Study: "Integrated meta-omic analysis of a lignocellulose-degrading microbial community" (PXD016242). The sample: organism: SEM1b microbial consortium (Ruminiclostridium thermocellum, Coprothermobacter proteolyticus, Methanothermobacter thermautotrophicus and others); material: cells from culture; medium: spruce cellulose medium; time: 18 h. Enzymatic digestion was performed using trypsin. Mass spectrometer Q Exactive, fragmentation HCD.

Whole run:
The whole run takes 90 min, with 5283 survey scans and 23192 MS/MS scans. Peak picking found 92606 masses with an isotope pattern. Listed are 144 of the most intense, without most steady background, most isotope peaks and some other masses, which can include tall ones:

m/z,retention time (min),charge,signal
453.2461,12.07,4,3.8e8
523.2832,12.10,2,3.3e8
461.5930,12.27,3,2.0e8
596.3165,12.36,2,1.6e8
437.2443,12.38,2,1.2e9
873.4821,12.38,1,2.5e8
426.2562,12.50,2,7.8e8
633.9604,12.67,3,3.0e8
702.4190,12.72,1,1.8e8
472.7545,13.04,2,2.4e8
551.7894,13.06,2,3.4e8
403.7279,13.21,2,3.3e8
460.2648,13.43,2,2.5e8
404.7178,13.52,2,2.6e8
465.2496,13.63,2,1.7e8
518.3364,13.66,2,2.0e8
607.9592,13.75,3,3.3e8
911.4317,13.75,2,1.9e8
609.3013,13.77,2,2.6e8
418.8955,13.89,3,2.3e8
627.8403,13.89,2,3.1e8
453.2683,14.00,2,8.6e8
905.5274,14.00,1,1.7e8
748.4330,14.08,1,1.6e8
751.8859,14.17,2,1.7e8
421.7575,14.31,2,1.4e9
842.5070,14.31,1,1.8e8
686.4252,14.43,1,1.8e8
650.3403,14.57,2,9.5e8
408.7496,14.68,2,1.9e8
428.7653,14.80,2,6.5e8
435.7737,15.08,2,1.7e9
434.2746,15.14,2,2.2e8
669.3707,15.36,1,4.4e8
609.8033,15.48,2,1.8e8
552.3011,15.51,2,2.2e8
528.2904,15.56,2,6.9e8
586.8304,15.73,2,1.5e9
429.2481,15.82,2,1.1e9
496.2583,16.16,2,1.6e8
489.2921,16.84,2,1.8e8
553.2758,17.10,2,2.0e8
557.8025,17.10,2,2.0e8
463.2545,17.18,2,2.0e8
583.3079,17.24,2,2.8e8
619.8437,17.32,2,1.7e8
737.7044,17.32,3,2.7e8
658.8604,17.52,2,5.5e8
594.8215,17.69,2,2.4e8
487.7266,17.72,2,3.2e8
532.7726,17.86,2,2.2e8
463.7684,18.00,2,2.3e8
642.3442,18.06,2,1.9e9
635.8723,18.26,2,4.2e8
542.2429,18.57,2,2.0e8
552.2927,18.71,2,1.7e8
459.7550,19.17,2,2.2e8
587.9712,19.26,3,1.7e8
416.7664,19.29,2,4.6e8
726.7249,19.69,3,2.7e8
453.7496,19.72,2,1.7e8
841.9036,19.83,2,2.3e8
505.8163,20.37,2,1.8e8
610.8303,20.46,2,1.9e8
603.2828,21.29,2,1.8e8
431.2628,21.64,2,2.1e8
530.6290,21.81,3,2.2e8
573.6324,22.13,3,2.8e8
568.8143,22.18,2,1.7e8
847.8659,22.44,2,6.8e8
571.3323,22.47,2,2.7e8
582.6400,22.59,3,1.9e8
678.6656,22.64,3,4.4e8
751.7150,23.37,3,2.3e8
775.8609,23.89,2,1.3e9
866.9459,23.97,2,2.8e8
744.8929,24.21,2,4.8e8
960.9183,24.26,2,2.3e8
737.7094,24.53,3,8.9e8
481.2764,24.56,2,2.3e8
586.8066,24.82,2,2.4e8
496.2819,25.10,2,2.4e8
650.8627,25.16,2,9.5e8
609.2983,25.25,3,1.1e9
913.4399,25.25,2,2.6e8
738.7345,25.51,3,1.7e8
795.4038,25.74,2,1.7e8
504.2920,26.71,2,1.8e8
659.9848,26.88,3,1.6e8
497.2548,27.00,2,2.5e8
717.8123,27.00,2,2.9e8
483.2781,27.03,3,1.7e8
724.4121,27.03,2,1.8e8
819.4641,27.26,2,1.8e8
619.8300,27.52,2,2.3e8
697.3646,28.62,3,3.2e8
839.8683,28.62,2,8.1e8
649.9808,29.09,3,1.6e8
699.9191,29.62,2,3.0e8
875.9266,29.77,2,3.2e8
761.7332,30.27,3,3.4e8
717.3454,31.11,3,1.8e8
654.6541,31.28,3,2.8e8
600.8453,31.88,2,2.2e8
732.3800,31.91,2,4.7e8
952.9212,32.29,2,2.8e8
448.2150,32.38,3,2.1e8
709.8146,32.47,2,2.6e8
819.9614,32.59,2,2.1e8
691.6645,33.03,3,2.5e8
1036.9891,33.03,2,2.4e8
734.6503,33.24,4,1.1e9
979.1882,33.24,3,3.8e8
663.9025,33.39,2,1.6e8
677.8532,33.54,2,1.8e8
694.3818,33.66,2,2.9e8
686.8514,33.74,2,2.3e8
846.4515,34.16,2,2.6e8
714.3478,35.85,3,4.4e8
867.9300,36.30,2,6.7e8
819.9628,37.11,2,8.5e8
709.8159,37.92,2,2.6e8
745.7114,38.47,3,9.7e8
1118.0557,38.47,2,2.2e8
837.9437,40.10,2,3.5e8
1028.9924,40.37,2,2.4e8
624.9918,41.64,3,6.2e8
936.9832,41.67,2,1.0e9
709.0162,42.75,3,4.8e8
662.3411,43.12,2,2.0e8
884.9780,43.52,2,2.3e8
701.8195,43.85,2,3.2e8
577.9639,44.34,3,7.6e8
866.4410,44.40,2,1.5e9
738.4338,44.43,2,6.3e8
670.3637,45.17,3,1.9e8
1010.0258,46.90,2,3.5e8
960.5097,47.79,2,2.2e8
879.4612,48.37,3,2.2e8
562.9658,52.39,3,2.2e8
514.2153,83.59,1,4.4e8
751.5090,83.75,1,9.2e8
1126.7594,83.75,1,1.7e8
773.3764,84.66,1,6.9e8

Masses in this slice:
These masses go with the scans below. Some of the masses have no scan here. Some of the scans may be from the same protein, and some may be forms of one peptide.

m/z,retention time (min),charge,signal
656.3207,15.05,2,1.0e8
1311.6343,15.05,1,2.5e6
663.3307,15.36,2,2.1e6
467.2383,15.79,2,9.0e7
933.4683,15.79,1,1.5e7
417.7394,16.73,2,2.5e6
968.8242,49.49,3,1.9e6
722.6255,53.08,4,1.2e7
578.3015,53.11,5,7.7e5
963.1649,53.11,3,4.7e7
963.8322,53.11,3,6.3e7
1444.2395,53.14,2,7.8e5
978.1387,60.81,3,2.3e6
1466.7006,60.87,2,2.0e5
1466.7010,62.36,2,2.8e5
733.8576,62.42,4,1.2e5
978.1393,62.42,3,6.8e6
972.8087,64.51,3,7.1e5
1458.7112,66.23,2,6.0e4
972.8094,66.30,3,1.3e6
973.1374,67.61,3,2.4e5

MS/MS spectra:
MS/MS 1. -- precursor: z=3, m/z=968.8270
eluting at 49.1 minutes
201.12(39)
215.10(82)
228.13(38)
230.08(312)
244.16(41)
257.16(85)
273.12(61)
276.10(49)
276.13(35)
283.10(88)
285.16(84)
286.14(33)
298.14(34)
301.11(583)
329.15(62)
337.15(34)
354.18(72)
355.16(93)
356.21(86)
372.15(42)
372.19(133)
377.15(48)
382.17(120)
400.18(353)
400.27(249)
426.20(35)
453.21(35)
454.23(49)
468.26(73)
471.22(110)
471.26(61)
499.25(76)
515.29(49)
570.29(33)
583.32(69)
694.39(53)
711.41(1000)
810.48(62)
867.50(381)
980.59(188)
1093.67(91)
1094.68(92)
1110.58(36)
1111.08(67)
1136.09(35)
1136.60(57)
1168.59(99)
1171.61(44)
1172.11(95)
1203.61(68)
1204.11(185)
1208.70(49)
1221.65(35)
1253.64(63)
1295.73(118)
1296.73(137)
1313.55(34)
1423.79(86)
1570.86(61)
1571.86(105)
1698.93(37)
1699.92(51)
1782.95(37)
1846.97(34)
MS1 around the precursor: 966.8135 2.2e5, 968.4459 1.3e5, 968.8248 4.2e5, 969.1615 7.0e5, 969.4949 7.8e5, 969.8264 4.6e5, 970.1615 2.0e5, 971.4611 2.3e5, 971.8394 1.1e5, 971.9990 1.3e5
Plausible peptides:
1. VDGGAVAN[+0.9840]NFLM[+15.9949]QFQSDILGVPVDRPK | 0.35
2. VDGGAVANN[+0.9840]FLM[+15.9949]QFQSDILGVPVDRPK | 0.20
3. VDGGAVANNFLM[+15.9949]Q[+0.9840]FQSDILGVPVDRPK | 0.20
4. VDGGAVANNFLM[+15.9949]QFQSDILGVPVDRPK with an M+1 precursor | 0.20
Peak assignments for the leading candidate: y_2 +PK 244.16, y_3 +R 400.27, y_4 +D 515.29, y_6 +PV 711.41, y_6(2+) 356.21, y_7 +V 810.48, y_8 +G 867.50, y_9 +L 980.59, y_10 +I 1093.67, y_11 +D 1208.70, y_12 +S 1295.73, y_13 +Q 1423.79, y_14 +F 1570.86, y_15 +Q 1698.93, y_19(2+) 1110.58, y_21(2+) +AN[+0.9840] 1203.61, b_2 +VD 215.10, b_4 +GG 329.15, b_5 +A 400.18, b_6 +V 499.25, b_7 +A 570.29, y_6-17 694.39, y_21-64(2+) 1171.61, b_5-18 382.17, a_5 372.19, a_6 471.26, int GAV 228.13, int N[+0.9840]N 230.08, int M[+15.9949]Q 276.10, int QF 276.13, int GGAV 285.16, int VAN[+0.9840] 286.14, int AN[+0.9840]N 301.11, int N[+0.9840]NF 377.15, int PVDR 468.26, y_10 M+1 1094.68, y_19(2+) M+1 1111.08, y_21-64(2+) M+1 1172.11, y_21(2+) M+1 1204.11, y_12 M+1 1296.73, y_14 M+1 1571.86, y_15 M+1 1699.92

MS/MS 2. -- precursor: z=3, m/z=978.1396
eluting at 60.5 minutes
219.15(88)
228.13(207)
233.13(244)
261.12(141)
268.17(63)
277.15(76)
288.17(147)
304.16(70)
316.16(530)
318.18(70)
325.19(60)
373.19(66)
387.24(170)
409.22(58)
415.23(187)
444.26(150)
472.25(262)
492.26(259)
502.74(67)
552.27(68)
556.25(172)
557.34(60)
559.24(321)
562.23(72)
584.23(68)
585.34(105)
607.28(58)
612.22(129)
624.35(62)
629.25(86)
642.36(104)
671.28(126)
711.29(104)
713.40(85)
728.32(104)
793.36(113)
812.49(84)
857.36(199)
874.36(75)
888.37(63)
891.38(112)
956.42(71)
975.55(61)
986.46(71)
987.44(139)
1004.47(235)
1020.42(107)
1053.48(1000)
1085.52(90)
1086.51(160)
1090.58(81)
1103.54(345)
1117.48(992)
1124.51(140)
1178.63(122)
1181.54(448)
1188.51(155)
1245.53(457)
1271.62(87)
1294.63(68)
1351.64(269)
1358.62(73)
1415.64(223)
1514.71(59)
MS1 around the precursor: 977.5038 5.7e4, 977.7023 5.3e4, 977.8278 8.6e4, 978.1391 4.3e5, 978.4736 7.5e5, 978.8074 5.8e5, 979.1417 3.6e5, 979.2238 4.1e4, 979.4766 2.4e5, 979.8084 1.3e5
Plausible peptides:
1. VEDNNGVYLVPAFVGLGAPYWDM[+15.9949]YAR | 0.99
Peak assignments: y_3 +YAR 409.22, y_4 +M[+15.9949] 556.25, y_5 +D 671.28, y_6 +W 857.36, y_7 +Y 1020.42, y_8 +P 1117.48, y_8(2+) 559.24, y_9 +A 1188.51, y_10 +G 1245.53, y_11 +L 1358.62, y_12 +G 1415.64, y_13 +V 1514.71, b_6 629.25, b_7 +V 728.32, b_8 +Y 891.38, b_9 +L 1004.47, b_10 +V 1103.54, b_12 +PA 1271.62, y_4-64 492.26, y_5-64 607.28, y_6-64 793.36, y_7-64 956.42, y_8-64 1053.48, y_9-64 1124.51, y_10-64 1181.54, y_11-64 1294.63, y_12-64 1351.64, b_6-17 612.22, b_7-17 711.29, b_8-17 874.36, b_9-18 986.46, b_9-17 987.44, b_10-18 1085.52, b_10-17 1086.51, int GLG 228.13, int PY-28 233.13, int PY 261.12, int VPA 268.17, int YL 277.15, int FVG 304.16, int PAF 316.16, int AFV 318.18, int VPAF 415.23, int PAFVG 472.25, int PYWD 562.23, int PAFVGL 585.34

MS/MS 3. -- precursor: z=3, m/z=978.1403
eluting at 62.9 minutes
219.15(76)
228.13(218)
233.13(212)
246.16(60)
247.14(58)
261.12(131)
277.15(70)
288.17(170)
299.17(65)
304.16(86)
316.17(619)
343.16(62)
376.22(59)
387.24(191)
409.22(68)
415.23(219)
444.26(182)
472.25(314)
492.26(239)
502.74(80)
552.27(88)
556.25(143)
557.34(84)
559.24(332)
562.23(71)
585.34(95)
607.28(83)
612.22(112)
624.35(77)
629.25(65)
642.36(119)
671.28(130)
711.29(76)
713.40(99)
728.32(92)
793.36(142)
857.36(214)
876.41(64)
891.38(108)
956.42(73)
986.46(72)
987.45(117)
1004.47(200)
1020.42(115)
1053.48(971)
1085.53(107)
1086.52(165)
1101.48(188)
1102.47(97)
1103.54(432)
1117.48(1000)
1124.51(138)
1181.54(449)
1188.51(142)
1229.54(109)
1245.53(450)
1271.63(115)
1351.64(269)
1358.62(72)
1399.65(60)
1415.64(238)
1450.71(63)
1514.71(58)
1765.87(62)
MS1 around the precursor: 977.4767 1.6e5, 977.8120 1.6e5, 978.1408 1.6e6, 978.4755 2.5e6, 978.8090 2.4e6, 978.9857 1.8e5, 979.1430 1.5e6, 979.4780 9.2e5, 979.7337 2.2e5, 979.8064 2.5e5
Same precursor as scan 2, but 2 min later. Recurring here: that scan's y_7, y_8, y_8(2+), y_9, y_10, y_11, y_12 and y_13.
Plausible peptides:
1. VEDNNGVYLVPAFVGLGAPYWDM[+15.9949]YAR | 0.99
Peak assignments: y_2 +AR 246.16, y_3 +Y 409.22, y_4 +M[+15.9949] 556.25, y_5 +D 671.28, y_6 +W 857.36, y_7 +Y 1020.42, y_8 +P 1117.48, y_8(2+) 559.24, y_9 +A 1188.51, y_10 +G 1245.53, y_11 +L 1358.62, y_12 +G 1415.64, y_13 +V 1514.71, b_6 629.25, b_7 +V 728.32, b_8 +Y 891.38, b_9 +L 1004.47, b_10 +V 1103.54, b_12 +PA 1271.63, y_4-64 492.26, y_5-64 607.28, y_6-64 793.36, y_7-64 956.42, y_8-64 1053.48, y_9-64 1124.51, y_10-64 1181.54, y_12-64 1351.64, y_13-64 1450.71, y_16-64 1765.87, b_6-17 612.22, b_7-17 711.29, b_9-18 986.46, b_9-17 987.45, b_10-18 1085.53, b_10-17 1086.52, int FV-28 219.15, int GLG 228.13, int PY-28 233.13, int FV 247.14, int PY 261.12, int YL 277.15, int GLGA 299.17, int FVG 304.16, int PAF 316.17, int VYL 376.22, int VPAF 415.23, int PAFVG 472.25, int PYWD 562.23, int PAFVGL 585.34

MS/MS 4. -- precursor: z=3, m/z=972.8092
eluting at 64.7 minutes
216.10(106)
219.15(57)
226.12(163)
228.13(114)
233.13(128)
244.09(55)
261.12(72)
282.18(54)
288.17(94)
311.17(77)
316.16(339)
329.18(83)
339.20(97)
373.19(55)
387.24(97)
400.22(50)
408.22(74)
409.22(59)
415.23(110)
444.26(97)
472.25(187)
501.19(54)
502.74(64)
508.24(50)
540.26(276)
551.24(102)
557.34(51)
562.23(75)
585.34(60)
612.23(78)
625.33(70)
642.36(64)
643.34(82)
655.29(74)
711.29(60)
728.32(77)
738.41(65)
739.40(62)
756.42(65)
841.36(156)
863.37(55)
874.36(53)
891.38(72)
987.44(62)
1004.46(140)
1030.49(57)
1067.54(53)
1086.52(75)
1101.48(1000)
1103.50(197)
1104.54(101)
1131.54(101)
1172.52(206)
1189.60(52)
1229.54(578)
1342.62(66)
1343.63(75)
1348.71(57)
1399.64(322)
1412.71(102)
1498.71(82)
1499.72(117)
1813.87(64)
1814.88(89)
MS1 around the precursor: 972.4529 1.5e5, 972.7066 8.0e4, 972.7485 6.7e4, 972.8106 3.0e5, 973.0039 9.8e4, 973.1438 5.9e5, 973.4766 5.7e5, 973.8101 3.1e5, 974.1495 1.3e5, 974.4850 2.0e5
Compared with scan 2, the neutral mass is about 15.99 Da lighter. The peaks in common include that scan's b_7, b_8, b_9 and y_3. Shifted by that mass, divided by the ion's charge: that scan's y_4 to 540.26, y_5 to 655.29, y_6 to 841.36, y_8 to 1101.48, y_8(2+) to 551.24.
Plausible peptides:
1. VEDNNGVYLVPAFVGLGAPYWDMYAR | 0.99
Peak assignments: y_3 +YAR 409.22, y_4 +M 540.26, y_5 +D 655.29, y_6 +W 841.36, y_8 +PY 1101.48, y_8(2+) 551.24, y_9 +A 1172.52, y_10 +G 1229.54, y_11 +L 1342.62, y_12 +G 1399.64, y_13 +V 1498.71, y_16 +PAF 1813.87, b_7 728.32, b_8 +Y 891.38, b_9 +L 1004.46, b_6-17 612.23, b_7-17 711.29, b_8-17 874.36, b_9-17 987.44, b_10-17 1086.52, int GAP 226.12, int GLG 228.13, int PY-28 233.13, int PY 261.12, int PAF 316.16, int LGAP 339.20, int VPAF 415.23, int PAFVG 472.25, int PYWD 562.23, int PAFVGL 585.34, y_11 M+1 1343.63, y_13 M+1 1499.72, y_16 M+1 1814.88

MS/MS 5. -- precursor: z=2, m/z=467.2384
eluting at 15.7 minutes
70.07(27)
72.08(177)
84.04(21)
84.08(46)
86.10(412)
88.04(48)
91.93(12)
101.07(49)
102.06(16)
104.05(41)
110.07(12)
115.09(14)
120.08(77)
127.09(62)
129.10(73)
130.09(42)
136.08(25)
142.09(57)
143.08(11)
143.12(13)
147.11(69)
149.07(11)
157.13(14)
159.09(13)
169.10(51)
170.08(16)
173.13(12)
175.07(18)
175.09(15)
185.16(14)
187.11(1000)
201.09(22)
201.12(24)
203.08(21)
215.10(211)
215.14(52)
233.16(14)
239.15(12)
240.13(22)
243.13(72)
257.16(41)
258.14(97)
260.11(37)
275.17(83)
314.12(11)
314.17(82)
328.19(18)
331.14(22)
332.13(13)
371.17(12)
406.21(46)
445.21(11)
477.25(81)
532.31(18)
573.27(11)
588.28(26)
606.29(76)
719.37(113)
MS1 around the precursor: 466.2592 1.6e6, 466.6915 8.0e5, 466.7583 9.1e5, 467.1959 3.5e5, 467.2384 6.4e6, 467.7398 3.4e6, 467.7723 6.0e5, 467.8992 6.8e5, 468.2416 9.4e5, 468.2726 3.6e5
Plausible peptides:
1. DVLEAMQK | 0.99
Peak assignments: y_1 +K 147.11, y_2 +Q 275.17, y_3 +M 406.21, y_4 +A 477.25, y_5 +E 606.29, y_6 +L 719.37, b_2 +DV 215.10, b_3 +L 328.19, y_1-18 129.10, y_1-17 130.09, y_2-18 257.16, y_2-17 258.14, y_5-18 588.28, a_1 88.04, a_2 187.11, int AM-28 175.09, int EA 201.09, int AM 203.08, int LE-28 215.14, int LE 243.13, int MQ 260.11, int EAM-18 314.12, int LEA 314.17, int AMQ 331.14, int EAM 332.13, int LEAM 445.21, Imm-V 72.08, Imm-E-18 84.04, Imm-K-17 84.08, Imm-L/I 86.10, Imm-Q 101.07, Imm-E 102.06, Imm-M 104.05

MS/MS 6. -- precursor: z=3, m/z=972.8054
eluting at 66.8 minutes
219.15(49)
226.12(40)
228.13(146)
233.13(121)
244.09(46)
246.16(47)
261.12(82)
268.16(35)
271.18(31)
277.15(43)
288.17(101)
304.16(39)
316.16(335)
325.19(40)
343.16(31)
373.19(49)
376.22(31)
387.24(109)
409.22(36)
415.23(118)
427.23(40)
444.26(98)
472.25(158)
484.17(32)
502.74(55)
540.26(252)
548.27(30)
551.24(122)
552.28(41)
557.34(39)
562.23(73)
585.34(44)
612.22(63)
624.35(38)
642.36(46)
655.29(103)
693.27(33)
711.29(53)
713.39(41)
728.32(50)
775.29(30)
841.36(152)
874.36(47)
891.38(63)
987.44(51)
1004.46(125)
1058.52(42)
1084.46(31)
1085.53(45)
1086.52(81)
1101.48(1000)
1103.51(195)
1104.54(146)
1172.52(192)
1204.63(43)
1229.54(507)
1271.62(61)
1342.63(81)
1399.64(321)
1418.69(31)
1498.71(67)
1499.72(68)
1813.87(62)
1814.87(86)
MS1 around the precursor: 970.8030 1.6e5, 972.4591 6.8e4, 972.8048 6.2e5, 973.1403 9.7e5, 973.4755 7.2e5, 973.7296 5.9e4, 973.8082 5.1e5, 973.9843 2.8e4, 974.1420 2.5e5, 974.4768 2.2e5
Same precursor as scan 4, but 2 min later. Shared peaks include scan 4's y_8, y_8(2+), y_9, y_10, y_11, y_12, y_13 and y_16.
Plausible peptides:
1. VEDNNGVYLVPAFVGLGAPYWDMYAR | 0.99
Peak assignments: y_2 +AR 246.16, y_3 +Y 409.22, y_4 +M 540.26, y_5 +D 655.29, y_6 +W 841.36, y_8 +PY 1101.48, y_8(2+) 551.24, y_9 +A 1172.52, y_10 +G 1229.54, y_11 +L 1342.63, y_12 +G 1399.64, y_13 +V 1498.71, y_16 +PAF 1813.87, b_7 728.32, b_8 +Y 891.38, b_9 +L 1004.46, b_12 +VPA 1271.62, b_13 +F 1418.69, y_8-17 1084.46, b_6-17 612.22, b_7-17 711.29, b_8-17 874.36, b_9-17 987.44, b_10-18 1085.53, int GAP 226.12, int GLG 228.13, int PY-28 233.13, int PY 261.12, int VPA 268.16, int YL 277.15, int FVG 304.16, int PAF 316.16, int VYL 376.22, int VPAF 415.23, int PAFVG 472.25, int PYWD 562.23, int PAFVGL 585.34, int PYWDM 693.27, y_13 M+1 1499.72, y_16 M+1 1814.87

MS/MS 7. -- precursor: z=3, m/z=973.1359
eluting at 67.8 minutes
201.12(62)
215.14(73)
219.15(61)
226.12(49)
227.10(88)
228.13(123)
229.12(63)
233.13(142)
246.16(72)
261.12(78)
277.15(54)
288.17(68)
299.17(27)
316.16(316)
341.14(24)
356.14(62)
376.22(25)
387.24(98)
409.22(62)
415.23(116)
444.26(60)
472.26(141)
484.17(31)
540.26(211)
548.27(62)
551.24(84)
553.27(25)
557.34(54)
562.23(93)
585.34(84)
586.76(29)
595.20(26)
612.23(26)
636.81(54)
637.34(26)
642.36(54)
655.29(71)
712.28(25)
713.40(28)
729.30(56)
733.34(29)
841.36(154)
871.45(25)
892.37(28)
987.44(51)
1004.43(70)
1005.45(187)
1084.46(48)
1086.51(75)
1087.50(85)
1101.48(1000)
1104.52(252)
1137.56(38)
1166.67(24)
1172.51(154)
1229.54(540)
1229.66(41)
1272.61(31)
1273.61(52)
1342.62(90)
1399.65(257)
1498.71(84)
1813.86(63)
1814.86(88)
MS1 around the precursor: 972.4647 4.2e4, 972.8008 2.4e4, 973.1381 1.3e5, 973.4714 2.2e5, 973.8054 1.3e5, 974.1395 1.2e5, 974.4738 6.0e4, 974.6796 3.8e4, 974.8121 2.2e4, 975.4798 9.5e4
Compared with scan 4, this peptide measures about 0.98 Da heavier. The peaks in common include scan 4's y_8, y_8(2+), y_9, y_10, y_11, y_12, y_13 and y_16. Shifted by that mass: scan 4's b_7 to 729.30, b_8 to 892.37, b_9 to 1005.45.
Plausible peptides:
1. VEDNN[+0.9840]GVYLVPAFVGLGAPYWDMYAR | 0.85
2. VEDN[+0.9840]NGVYLVPAFVGLGAPYWDMYAR | 0.10
Peak assignments for the leading candidate: y_2 +AR 246.16, y_3 +Y 409.22, y_4 +M 540.26, y_5 +D 655.29, y_6 +W 841.36, y_7 +Y 1004.43, y_8 +P 1101.48, y_8(2+) 551.24, y_9 +A 1172.51, y_9(2+) 586.76, y_10 +G 1229.54, y_11 +L 1342.62, y_12 +G 1399.65, y_13 +V 1498.71, y_16 +PAF 1813.86, b_2 +VE 229.12, b_7 729.30, b_8 +Y 892.37, b_9 +L 1005.45, b_10 +V 1104.52, b_12 +PA 1272.61, y_8-17 1084.46, b_6-18 612.23, b_7-17 712.28, b_9-18 987.44, b_10-18 1086.51, b_10-17 1087.50, a_2 201.12, int GAP 226.12, int GLG 228.13, int PY-28 233.13, int PY 261.12, int YL 277.15, int GLGA 299.17, int PAF 316.16, int VYL 376.22, int VPAF 415.23, int PAFVG 472.26, int PYWD 562.23, int PAFVGL 585.34, y_16 M+1 1814.86

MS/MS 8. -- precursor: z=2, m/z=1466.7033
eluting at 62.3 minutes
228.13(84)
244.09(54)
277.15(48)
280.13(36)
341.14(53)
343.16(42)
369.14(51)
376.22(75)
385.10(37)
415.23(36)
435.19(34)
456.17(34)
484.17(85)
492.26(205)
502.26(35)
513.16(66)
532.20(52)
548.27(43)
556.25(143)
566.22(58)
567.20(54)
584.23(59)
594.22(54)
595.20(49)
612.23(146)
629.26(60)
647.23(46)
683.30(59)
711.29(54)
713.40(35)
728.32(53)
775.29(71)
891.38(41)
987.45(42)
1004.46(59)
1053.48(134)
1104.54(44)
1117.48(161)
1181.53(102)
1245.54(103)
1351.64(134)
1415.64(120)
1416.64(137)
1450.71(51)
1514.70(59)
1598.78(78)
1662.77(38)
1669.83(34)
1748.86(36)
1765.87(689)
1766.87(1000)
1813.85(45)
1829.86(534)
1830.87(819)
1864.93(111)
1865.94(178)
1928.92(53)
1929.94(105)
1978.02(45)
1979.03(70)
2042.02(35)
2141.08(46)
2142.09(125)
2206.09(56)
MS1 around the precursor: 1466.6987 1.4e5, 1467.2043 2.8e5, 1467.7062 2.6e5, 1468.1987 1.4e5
Same neutral mass as scan 2, at another charge, but 2 min later. The peaks in common include that scan's b_7, b_8, b_9, y_4, y_8, y_10, y_12 and y_13.
Plausible peptides:
1. VEDNNGVYLVPAFVGLGAPYWDM[+15.9949]YAR | 0.90
Peak assignments: y_4 556.25, y_8 1117.48, y_10 +GA 1245.54, y_12 +GL 1415.64, y_13 +V 1514.70, y_16 +PAF 1829.86, y_17 +V 1928.92, y_18 +L 2042.02, b_6 629.26, b_7 +V 728.32, b_8 +Y 891.38, b_9 +L 1004.46, y_4-64 492.26, y_8-64 1053.48, y_10-64 1181.53, y_12-64 1351.64, y_13-64 1450.71, y_16-64 1765.87, y_17-64 1864.93, y_18-64 1978.02, y_19-64 2141.08, b_6-17 612.23, b_7-17 711.29, b_9-17 987.45, int GLG 228.13, int VYL 376.22, int VPAF 415.23, y_12 M+1 1416.64, y_16-64 M+1 1766.87, y_16 M+1 1830.87, y_17-64 M+1 1865.94, y_18-64 M+1 1979.03

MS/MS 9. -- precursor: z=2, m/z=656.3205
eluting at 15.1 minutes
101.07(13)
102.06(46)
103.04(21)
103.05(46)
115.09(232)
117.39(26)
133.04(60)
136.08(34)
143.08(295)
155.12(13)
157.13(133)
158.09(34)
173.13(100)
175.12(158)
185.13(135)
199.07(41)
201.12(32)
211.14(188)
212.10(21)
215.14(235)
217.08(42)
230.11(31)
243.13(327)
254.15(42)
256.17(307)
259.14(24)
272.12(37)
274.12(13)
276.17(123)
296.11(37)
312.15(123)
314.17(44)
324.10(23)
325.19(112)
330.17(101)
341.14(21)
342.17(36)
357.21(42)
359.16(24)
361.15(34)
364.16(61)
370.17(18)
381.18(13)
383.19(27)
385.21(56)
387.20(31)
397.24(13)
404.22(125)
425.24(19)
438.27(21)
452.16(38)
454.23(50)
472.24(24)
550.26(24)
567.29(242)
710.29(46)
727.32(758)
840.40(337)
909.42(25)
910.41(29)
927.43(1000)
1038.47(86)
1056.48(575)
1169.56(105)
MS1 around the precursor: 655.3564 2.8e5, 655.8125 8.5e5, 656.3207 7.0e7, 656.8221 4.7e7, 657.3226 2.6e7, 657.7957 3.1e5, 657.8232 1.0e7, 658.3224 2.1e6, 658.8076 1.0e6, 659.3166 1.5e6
Plausible peptides:
1. AALESIC[+57.0215]YQTR | 0.99
Peak assignments: y_1 +R 175.12, y_2 +T 276.17, y_3 +Q 404.22, y_4 +Y 567.29, y_5 +C[+57.0215] 727.32, y_5(2+) 364.16, y_6 +I 840.40, y_7 +S 927.43, y_8 +E 1056.48, y_9 +L 1169.56, b_2 +AA 143.08, b_3 +L 256.17, b_4 +E 385.21, b_5 +S 472.24, y_1-17 158.09, y_2-17 259.14, y_3-17 387.20, y_4-17 550.26, y_5-17 710.29, y_7-18 909.42, y_7-17 910.41, y_8-18 1038.47, b_5-18 454.23, a_2 115.09, a_4 357.21, int AL-28 157.13, int SI-28 173.13, int AL 185.13, int ES-18 199.07, int SI 201.12, int QT-18 212.10, int LE-28 215.14, int ES 217.08, int QT 230.11, int LE 243.13, int IC[+57.0215] 274.12, int C[+57.0215]Y-28 296.11, int LES-18 312.15, int ALE 314.17, int C[+57.0215]Y 324.10, int LES 330.17, int SIC[+57.0215] 361.15, int C[+57.0215]YQ 452.16, Imm-Q 101.07, Imm-E 102.06, Imm-C(cam) 133.04, Imm-Y 136.08

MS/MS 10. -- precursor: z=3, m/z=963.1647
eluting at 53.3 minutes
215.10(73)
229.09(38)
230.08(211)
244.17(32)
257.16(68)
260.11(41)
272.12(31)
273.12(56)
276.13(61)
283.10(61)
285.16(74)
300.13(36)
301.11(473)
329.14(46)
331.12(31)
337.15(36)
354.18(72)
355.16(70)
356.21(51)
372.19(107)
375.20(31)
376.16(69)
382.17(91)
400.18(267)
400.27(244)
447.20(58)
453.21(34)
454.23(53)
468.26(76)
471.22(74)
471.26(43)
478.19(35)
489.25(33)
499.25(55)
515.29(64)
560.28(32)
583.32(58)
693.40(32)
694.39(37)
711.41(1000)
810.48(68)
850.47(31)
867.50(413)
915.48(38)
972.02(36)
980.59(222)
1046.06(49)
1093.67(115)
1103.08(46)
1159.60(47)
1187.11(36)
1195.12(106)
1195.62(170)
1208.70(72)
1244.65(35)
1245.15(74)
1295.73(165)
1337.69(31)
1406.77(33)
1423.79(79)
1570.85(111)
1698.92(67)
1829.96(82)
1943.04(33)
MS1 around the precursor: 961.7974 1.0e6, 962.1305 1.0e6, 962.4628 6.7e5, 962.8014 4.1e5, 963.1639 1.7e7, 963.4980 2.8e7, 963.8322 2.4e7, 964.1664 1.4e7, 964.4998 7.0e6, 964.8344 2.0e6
Plausible peptides:
1. VDGGAVANNFLMQFQSDILGVPVDRPK | 0.99
Peak assignments: y_2 +PK 244.17, y_3 +R 400.27, y_4 +D 515.29, y_6 +PV 711.41, y_6(2+) 356.21, y_7 +V 810.48, y_8 +G 867.50, y_9 +L 980.59, y_10 +I 1093.67, y_11 +D 1208.70, y_12 +S 1295.73, y_13 +Q 1423.79, y_14 +F 1570.85, y_15 +Q 1698.92, y_16 +M 1829.96, y_16(2+) 915.48, y_17 +L 1943.04, y_17(2+) 972.02, y_20(2+) +NNF 1159.60, y_21(2+) +A 1195.12, y_22(2+) +V 1244.65, b_2 +VD 215.10, b_3 +G 272.12, b_4 +G 329.14, b_5 +A 400.18, b_6 +V 499.25, y_6-18 693.40, y_6-17 694.39, y_8-17 850.47, y_13-17 1406.77, b_5-18 382.17, a_5 372.19, a_6 471.26, int NN 229.09, int DGG 230.08, int MQ 260.11, int QF 276.13, int VAN 285.16, int ANN 300.13, int DGGA 301.11, int QSD 331.12, int NFL 375.20, int NNF 376.16, int ANNF 447.20, int PVDR 468.26, int FQSD 478.19, int NNFL 489.25, y_21(2+) M+1 1195.62, y_22(2+) M+1 1245.15

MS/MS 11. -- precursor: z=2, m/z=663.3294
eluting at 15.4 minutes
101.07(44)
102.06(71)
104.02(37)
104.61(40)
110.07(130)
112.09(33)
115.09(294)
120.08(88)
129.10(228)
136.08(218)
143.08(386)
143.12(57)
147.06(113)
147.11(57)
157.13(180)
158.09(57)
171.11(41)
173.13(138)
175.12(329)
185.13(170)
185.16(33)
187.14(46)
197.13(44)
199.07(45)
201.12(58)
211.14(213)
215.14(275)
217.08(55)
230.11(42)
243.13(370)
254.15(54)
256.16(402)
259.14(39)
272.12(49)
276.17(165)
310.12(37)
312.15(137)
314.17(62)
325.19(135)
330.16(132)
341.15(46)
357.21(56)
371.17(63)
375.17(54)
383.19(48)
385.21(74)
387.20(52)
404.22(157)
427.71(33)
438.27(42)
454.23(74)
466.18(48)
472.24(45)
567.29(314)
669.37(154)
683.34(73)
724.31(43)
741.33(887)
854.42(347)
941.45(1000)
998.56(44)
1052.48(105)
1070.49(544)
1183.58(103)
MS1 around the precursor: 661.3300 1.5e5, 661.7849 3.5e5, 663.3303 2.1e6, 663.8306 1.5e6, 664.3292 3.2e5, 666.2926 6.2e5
Compared with scan 9, the neutral mass is about 14.02 Da heavier. Shared peaks include scan 9's b_2, b_3, b_4, b_5, y_1, y_2, y_3 and y_4. Moved by the same mass, divided by the ion's charge: that scan's y_5 to 741.33, y_5(2+) to 371.17, y_6 to 854.42, y_7 to 941.45, y_8 to 1070.49.
Plausible peptides:
1. AALESIC[+71.0371]YQTR | 0.90
Peak assignments: y_1 +R 175.12, y_2 +T 276.17, y_3 +Q 404.22, y_4 +Y 567.29, y_5 +C[+71.0371] 741.33, y_5(2+) 371.17, y_6 +I 854.42, y_6(2+) 427.71, y_7 +S 941.45, y_8 +E 1070.49, y_9 +L 1183.58, b_2 +AA 143.08, b_3 +L 256.16, b_4 +E 385.21, b_5 +S 472.24, y_1-17 158.09, y_2-17 259.14, y_3-17 387.20, y_5-17 724.31, y_8-18 1052.48, b_5-18 454.23, a_2 115.09, a_4 357.21, int AL-28 157.13, int SI-28 173.13, int AL 185.13, int ES-18 199.07, int SI 201.12, int LE-28 215.14, int ES 217.08, int QT 230.11, int LE 243.13, int LES-18 312.15, int ALE 314.17, int LES 330.16, int SIC[+71.0371] 375.17, int C[+71.0371]YQ 466.18, Imm-Q 101.07, Imm-E 102.06, Imm-R-17 112.09, Imm-Y 136.08

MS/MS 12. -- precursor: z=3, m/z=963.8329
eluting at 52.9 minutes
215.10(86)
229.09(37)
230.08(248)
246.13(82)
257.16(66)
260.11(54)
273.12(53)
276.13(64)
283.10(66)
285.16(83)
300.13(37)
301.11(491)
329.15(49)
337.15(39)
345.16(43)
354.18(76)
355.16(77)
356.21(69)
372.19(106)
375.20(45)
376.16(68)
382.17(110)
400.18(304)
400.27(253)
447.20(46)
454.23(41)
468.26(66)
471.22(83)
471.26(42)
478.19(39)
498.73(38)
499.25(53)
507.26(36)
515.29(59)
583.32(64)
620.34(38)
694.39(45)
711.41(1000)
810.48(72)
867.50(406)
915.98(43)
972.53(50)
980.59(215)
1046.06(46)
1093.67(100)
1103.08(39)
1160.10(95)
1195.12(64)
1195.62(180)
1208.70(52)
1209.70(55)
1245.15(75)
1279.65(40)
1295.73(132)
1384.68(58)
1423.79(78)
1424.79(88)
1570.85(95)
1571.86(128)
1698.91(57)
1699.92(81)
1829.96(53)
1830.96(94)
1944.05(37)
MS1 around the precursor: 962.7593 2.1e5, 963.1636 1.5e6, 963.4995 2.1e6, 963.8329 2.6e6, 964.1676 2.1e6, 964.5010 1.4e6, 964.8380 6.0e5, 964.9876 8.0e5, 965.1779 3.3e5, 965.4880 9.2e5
Plausible peptides:
1. VDGGAVANNFLMQ[+0.9840]FQSDILGVPVDRPK with an M+1 precursor | 0.50
2. VDGGAVANN[+0.9840]FLMQFQSDILGVPVDRPK with an M+1 precursor | 0.15
3. VDGGAVANNFLMQFQ[+0.9840]SDILGVPVDRPK with an M+1 precursor | 0.10
4. VDGGAVAN[+0.9840]NFLMQFQSDILGVPVDRPK with an M+1 precursor | 0.05
5. something unlisted | 0.20
Peak assignments for the leading candidate: y_3 +RPK 400.27, y_4 +D 515.29, y_6 +PV 711.41, y_6(2+) 356.21, y_7 +V 810.48, y_8 +G 867.50, y_9 +L 980.59, y_10 +I 1093.67, y_11 +D 1208.70, y_12 +S 1295.73, y_13 +Q 1423.79, y_14 +F 1570.85, y_16 +MQ[+0.9840] 1830.96, y_16(2+) 915.98, y_18(2+) +FL 1046.06, y_19(2+) +N 1103.08, y_20(2+) +N 1160.10, y_21(2+) +A 1195.62, y_22(2+) +V 1245.15, b_2 +VD 215.10, b_4 +GG 329.15, b_5 +A 400.18, b_6 +V 499.25, y_6-17 694.39, b_5-18 382.17, a_5 372.19, a_6 471.26, int NN 229.09, int DGG 230.08, int FQ 276.13, int VAN 285.16, int ANN 300.13, int DGGA 301.11, int NFL 375.20, int NNF 376.16, int ANNF 447.20, int PVDR 468.26, int FQSD 478.19, y_11 M+1 1209.70, y_13 M+1 1424.79, y_14 M+1 1571.86

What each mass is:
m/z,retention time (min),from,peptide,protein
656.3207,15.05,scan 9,AALESIC[+57.0215]YQTR,glpK
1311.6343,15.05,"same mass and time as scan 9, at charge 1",AALESIC[+57.0215]YQTR,glpK
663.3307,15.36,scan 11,AALESIC[+71.0371]YQTR,glpK
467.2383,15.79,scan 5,DVLEAMQK,glpK
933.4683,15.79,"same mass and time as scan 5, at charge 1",DVLEAMQK,glpK
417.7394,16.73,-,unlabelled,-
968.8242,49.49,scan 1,VDGGAVAN[+0.9840]NFLM[+15.9949]QFQSDILGVPVDRPK (modification uncertain),glpK
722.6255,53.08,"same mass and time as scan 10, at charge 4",VDGGAVANNFLMQFQSDILGVPVDRPK,glpK
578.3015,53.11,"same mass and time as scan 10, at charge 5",VDGGAVANNFLMQFQSDILGVPVDRPK,glpK
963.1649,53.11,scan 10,VDGGAVANNFLMQFQSDILGVPVDRPK,glpK
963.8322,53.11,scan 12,VDGGAVANNFLMQ[+0.9840]FQSDILGVPVDRPK with an M+1 precursor (uncertain),glpK
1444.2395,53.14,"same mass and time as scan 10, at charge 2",VDGGAVANNFLMQFQSDILGVPVDRPK,glpK
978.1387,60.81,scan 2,VEDNNGVYLVPAFVGLGAPYWDM[+15.9949]YAR,glpK
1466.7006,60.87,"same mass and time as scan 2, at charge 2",VEDNNGVYLVPAFVGLGAPYWDM[+15.9949]YAR,glpK
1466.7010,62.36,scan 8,VEDNNGVYLVPAFVGLGAPYWDM[+15.9949]YAR,glpK
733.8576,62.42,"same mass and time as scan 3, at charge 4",VEDNNGVYLVPAFVGLGAPYWDM[+15.9949]YAR,glpK
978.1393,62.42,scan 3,VEDNNGVYLVPAFVGLGAPYWDM[+15.9949]YAR,glpK
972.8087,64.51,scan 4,VEDNNGVYLVPAFVGLGAPYWDMYAR,glpK
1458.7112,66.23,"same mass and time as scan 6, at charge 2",VEDNNGVYLVPAFVGLGAPYWDMYAR,glpK
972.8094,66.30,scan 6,VEDNNGVYLVPAFVGLGAPYWDMYAR,glpK
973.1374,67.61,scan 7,VEDNN[+0.9840]GVYLVPAFVGLGAPYWDMYAR (site uncertain),glpK

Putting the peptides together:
- Scans 1, 2, 3, 4, 5, 6, 7, 8, 9, 10, 11 and 12: 4 peptides of Glycerol kinase (glpK, F4LVR2, Tepidanaerobacter acetatoxydans). These scans cover residues 334-359, 377-395 and 406-432 of its 497 residues.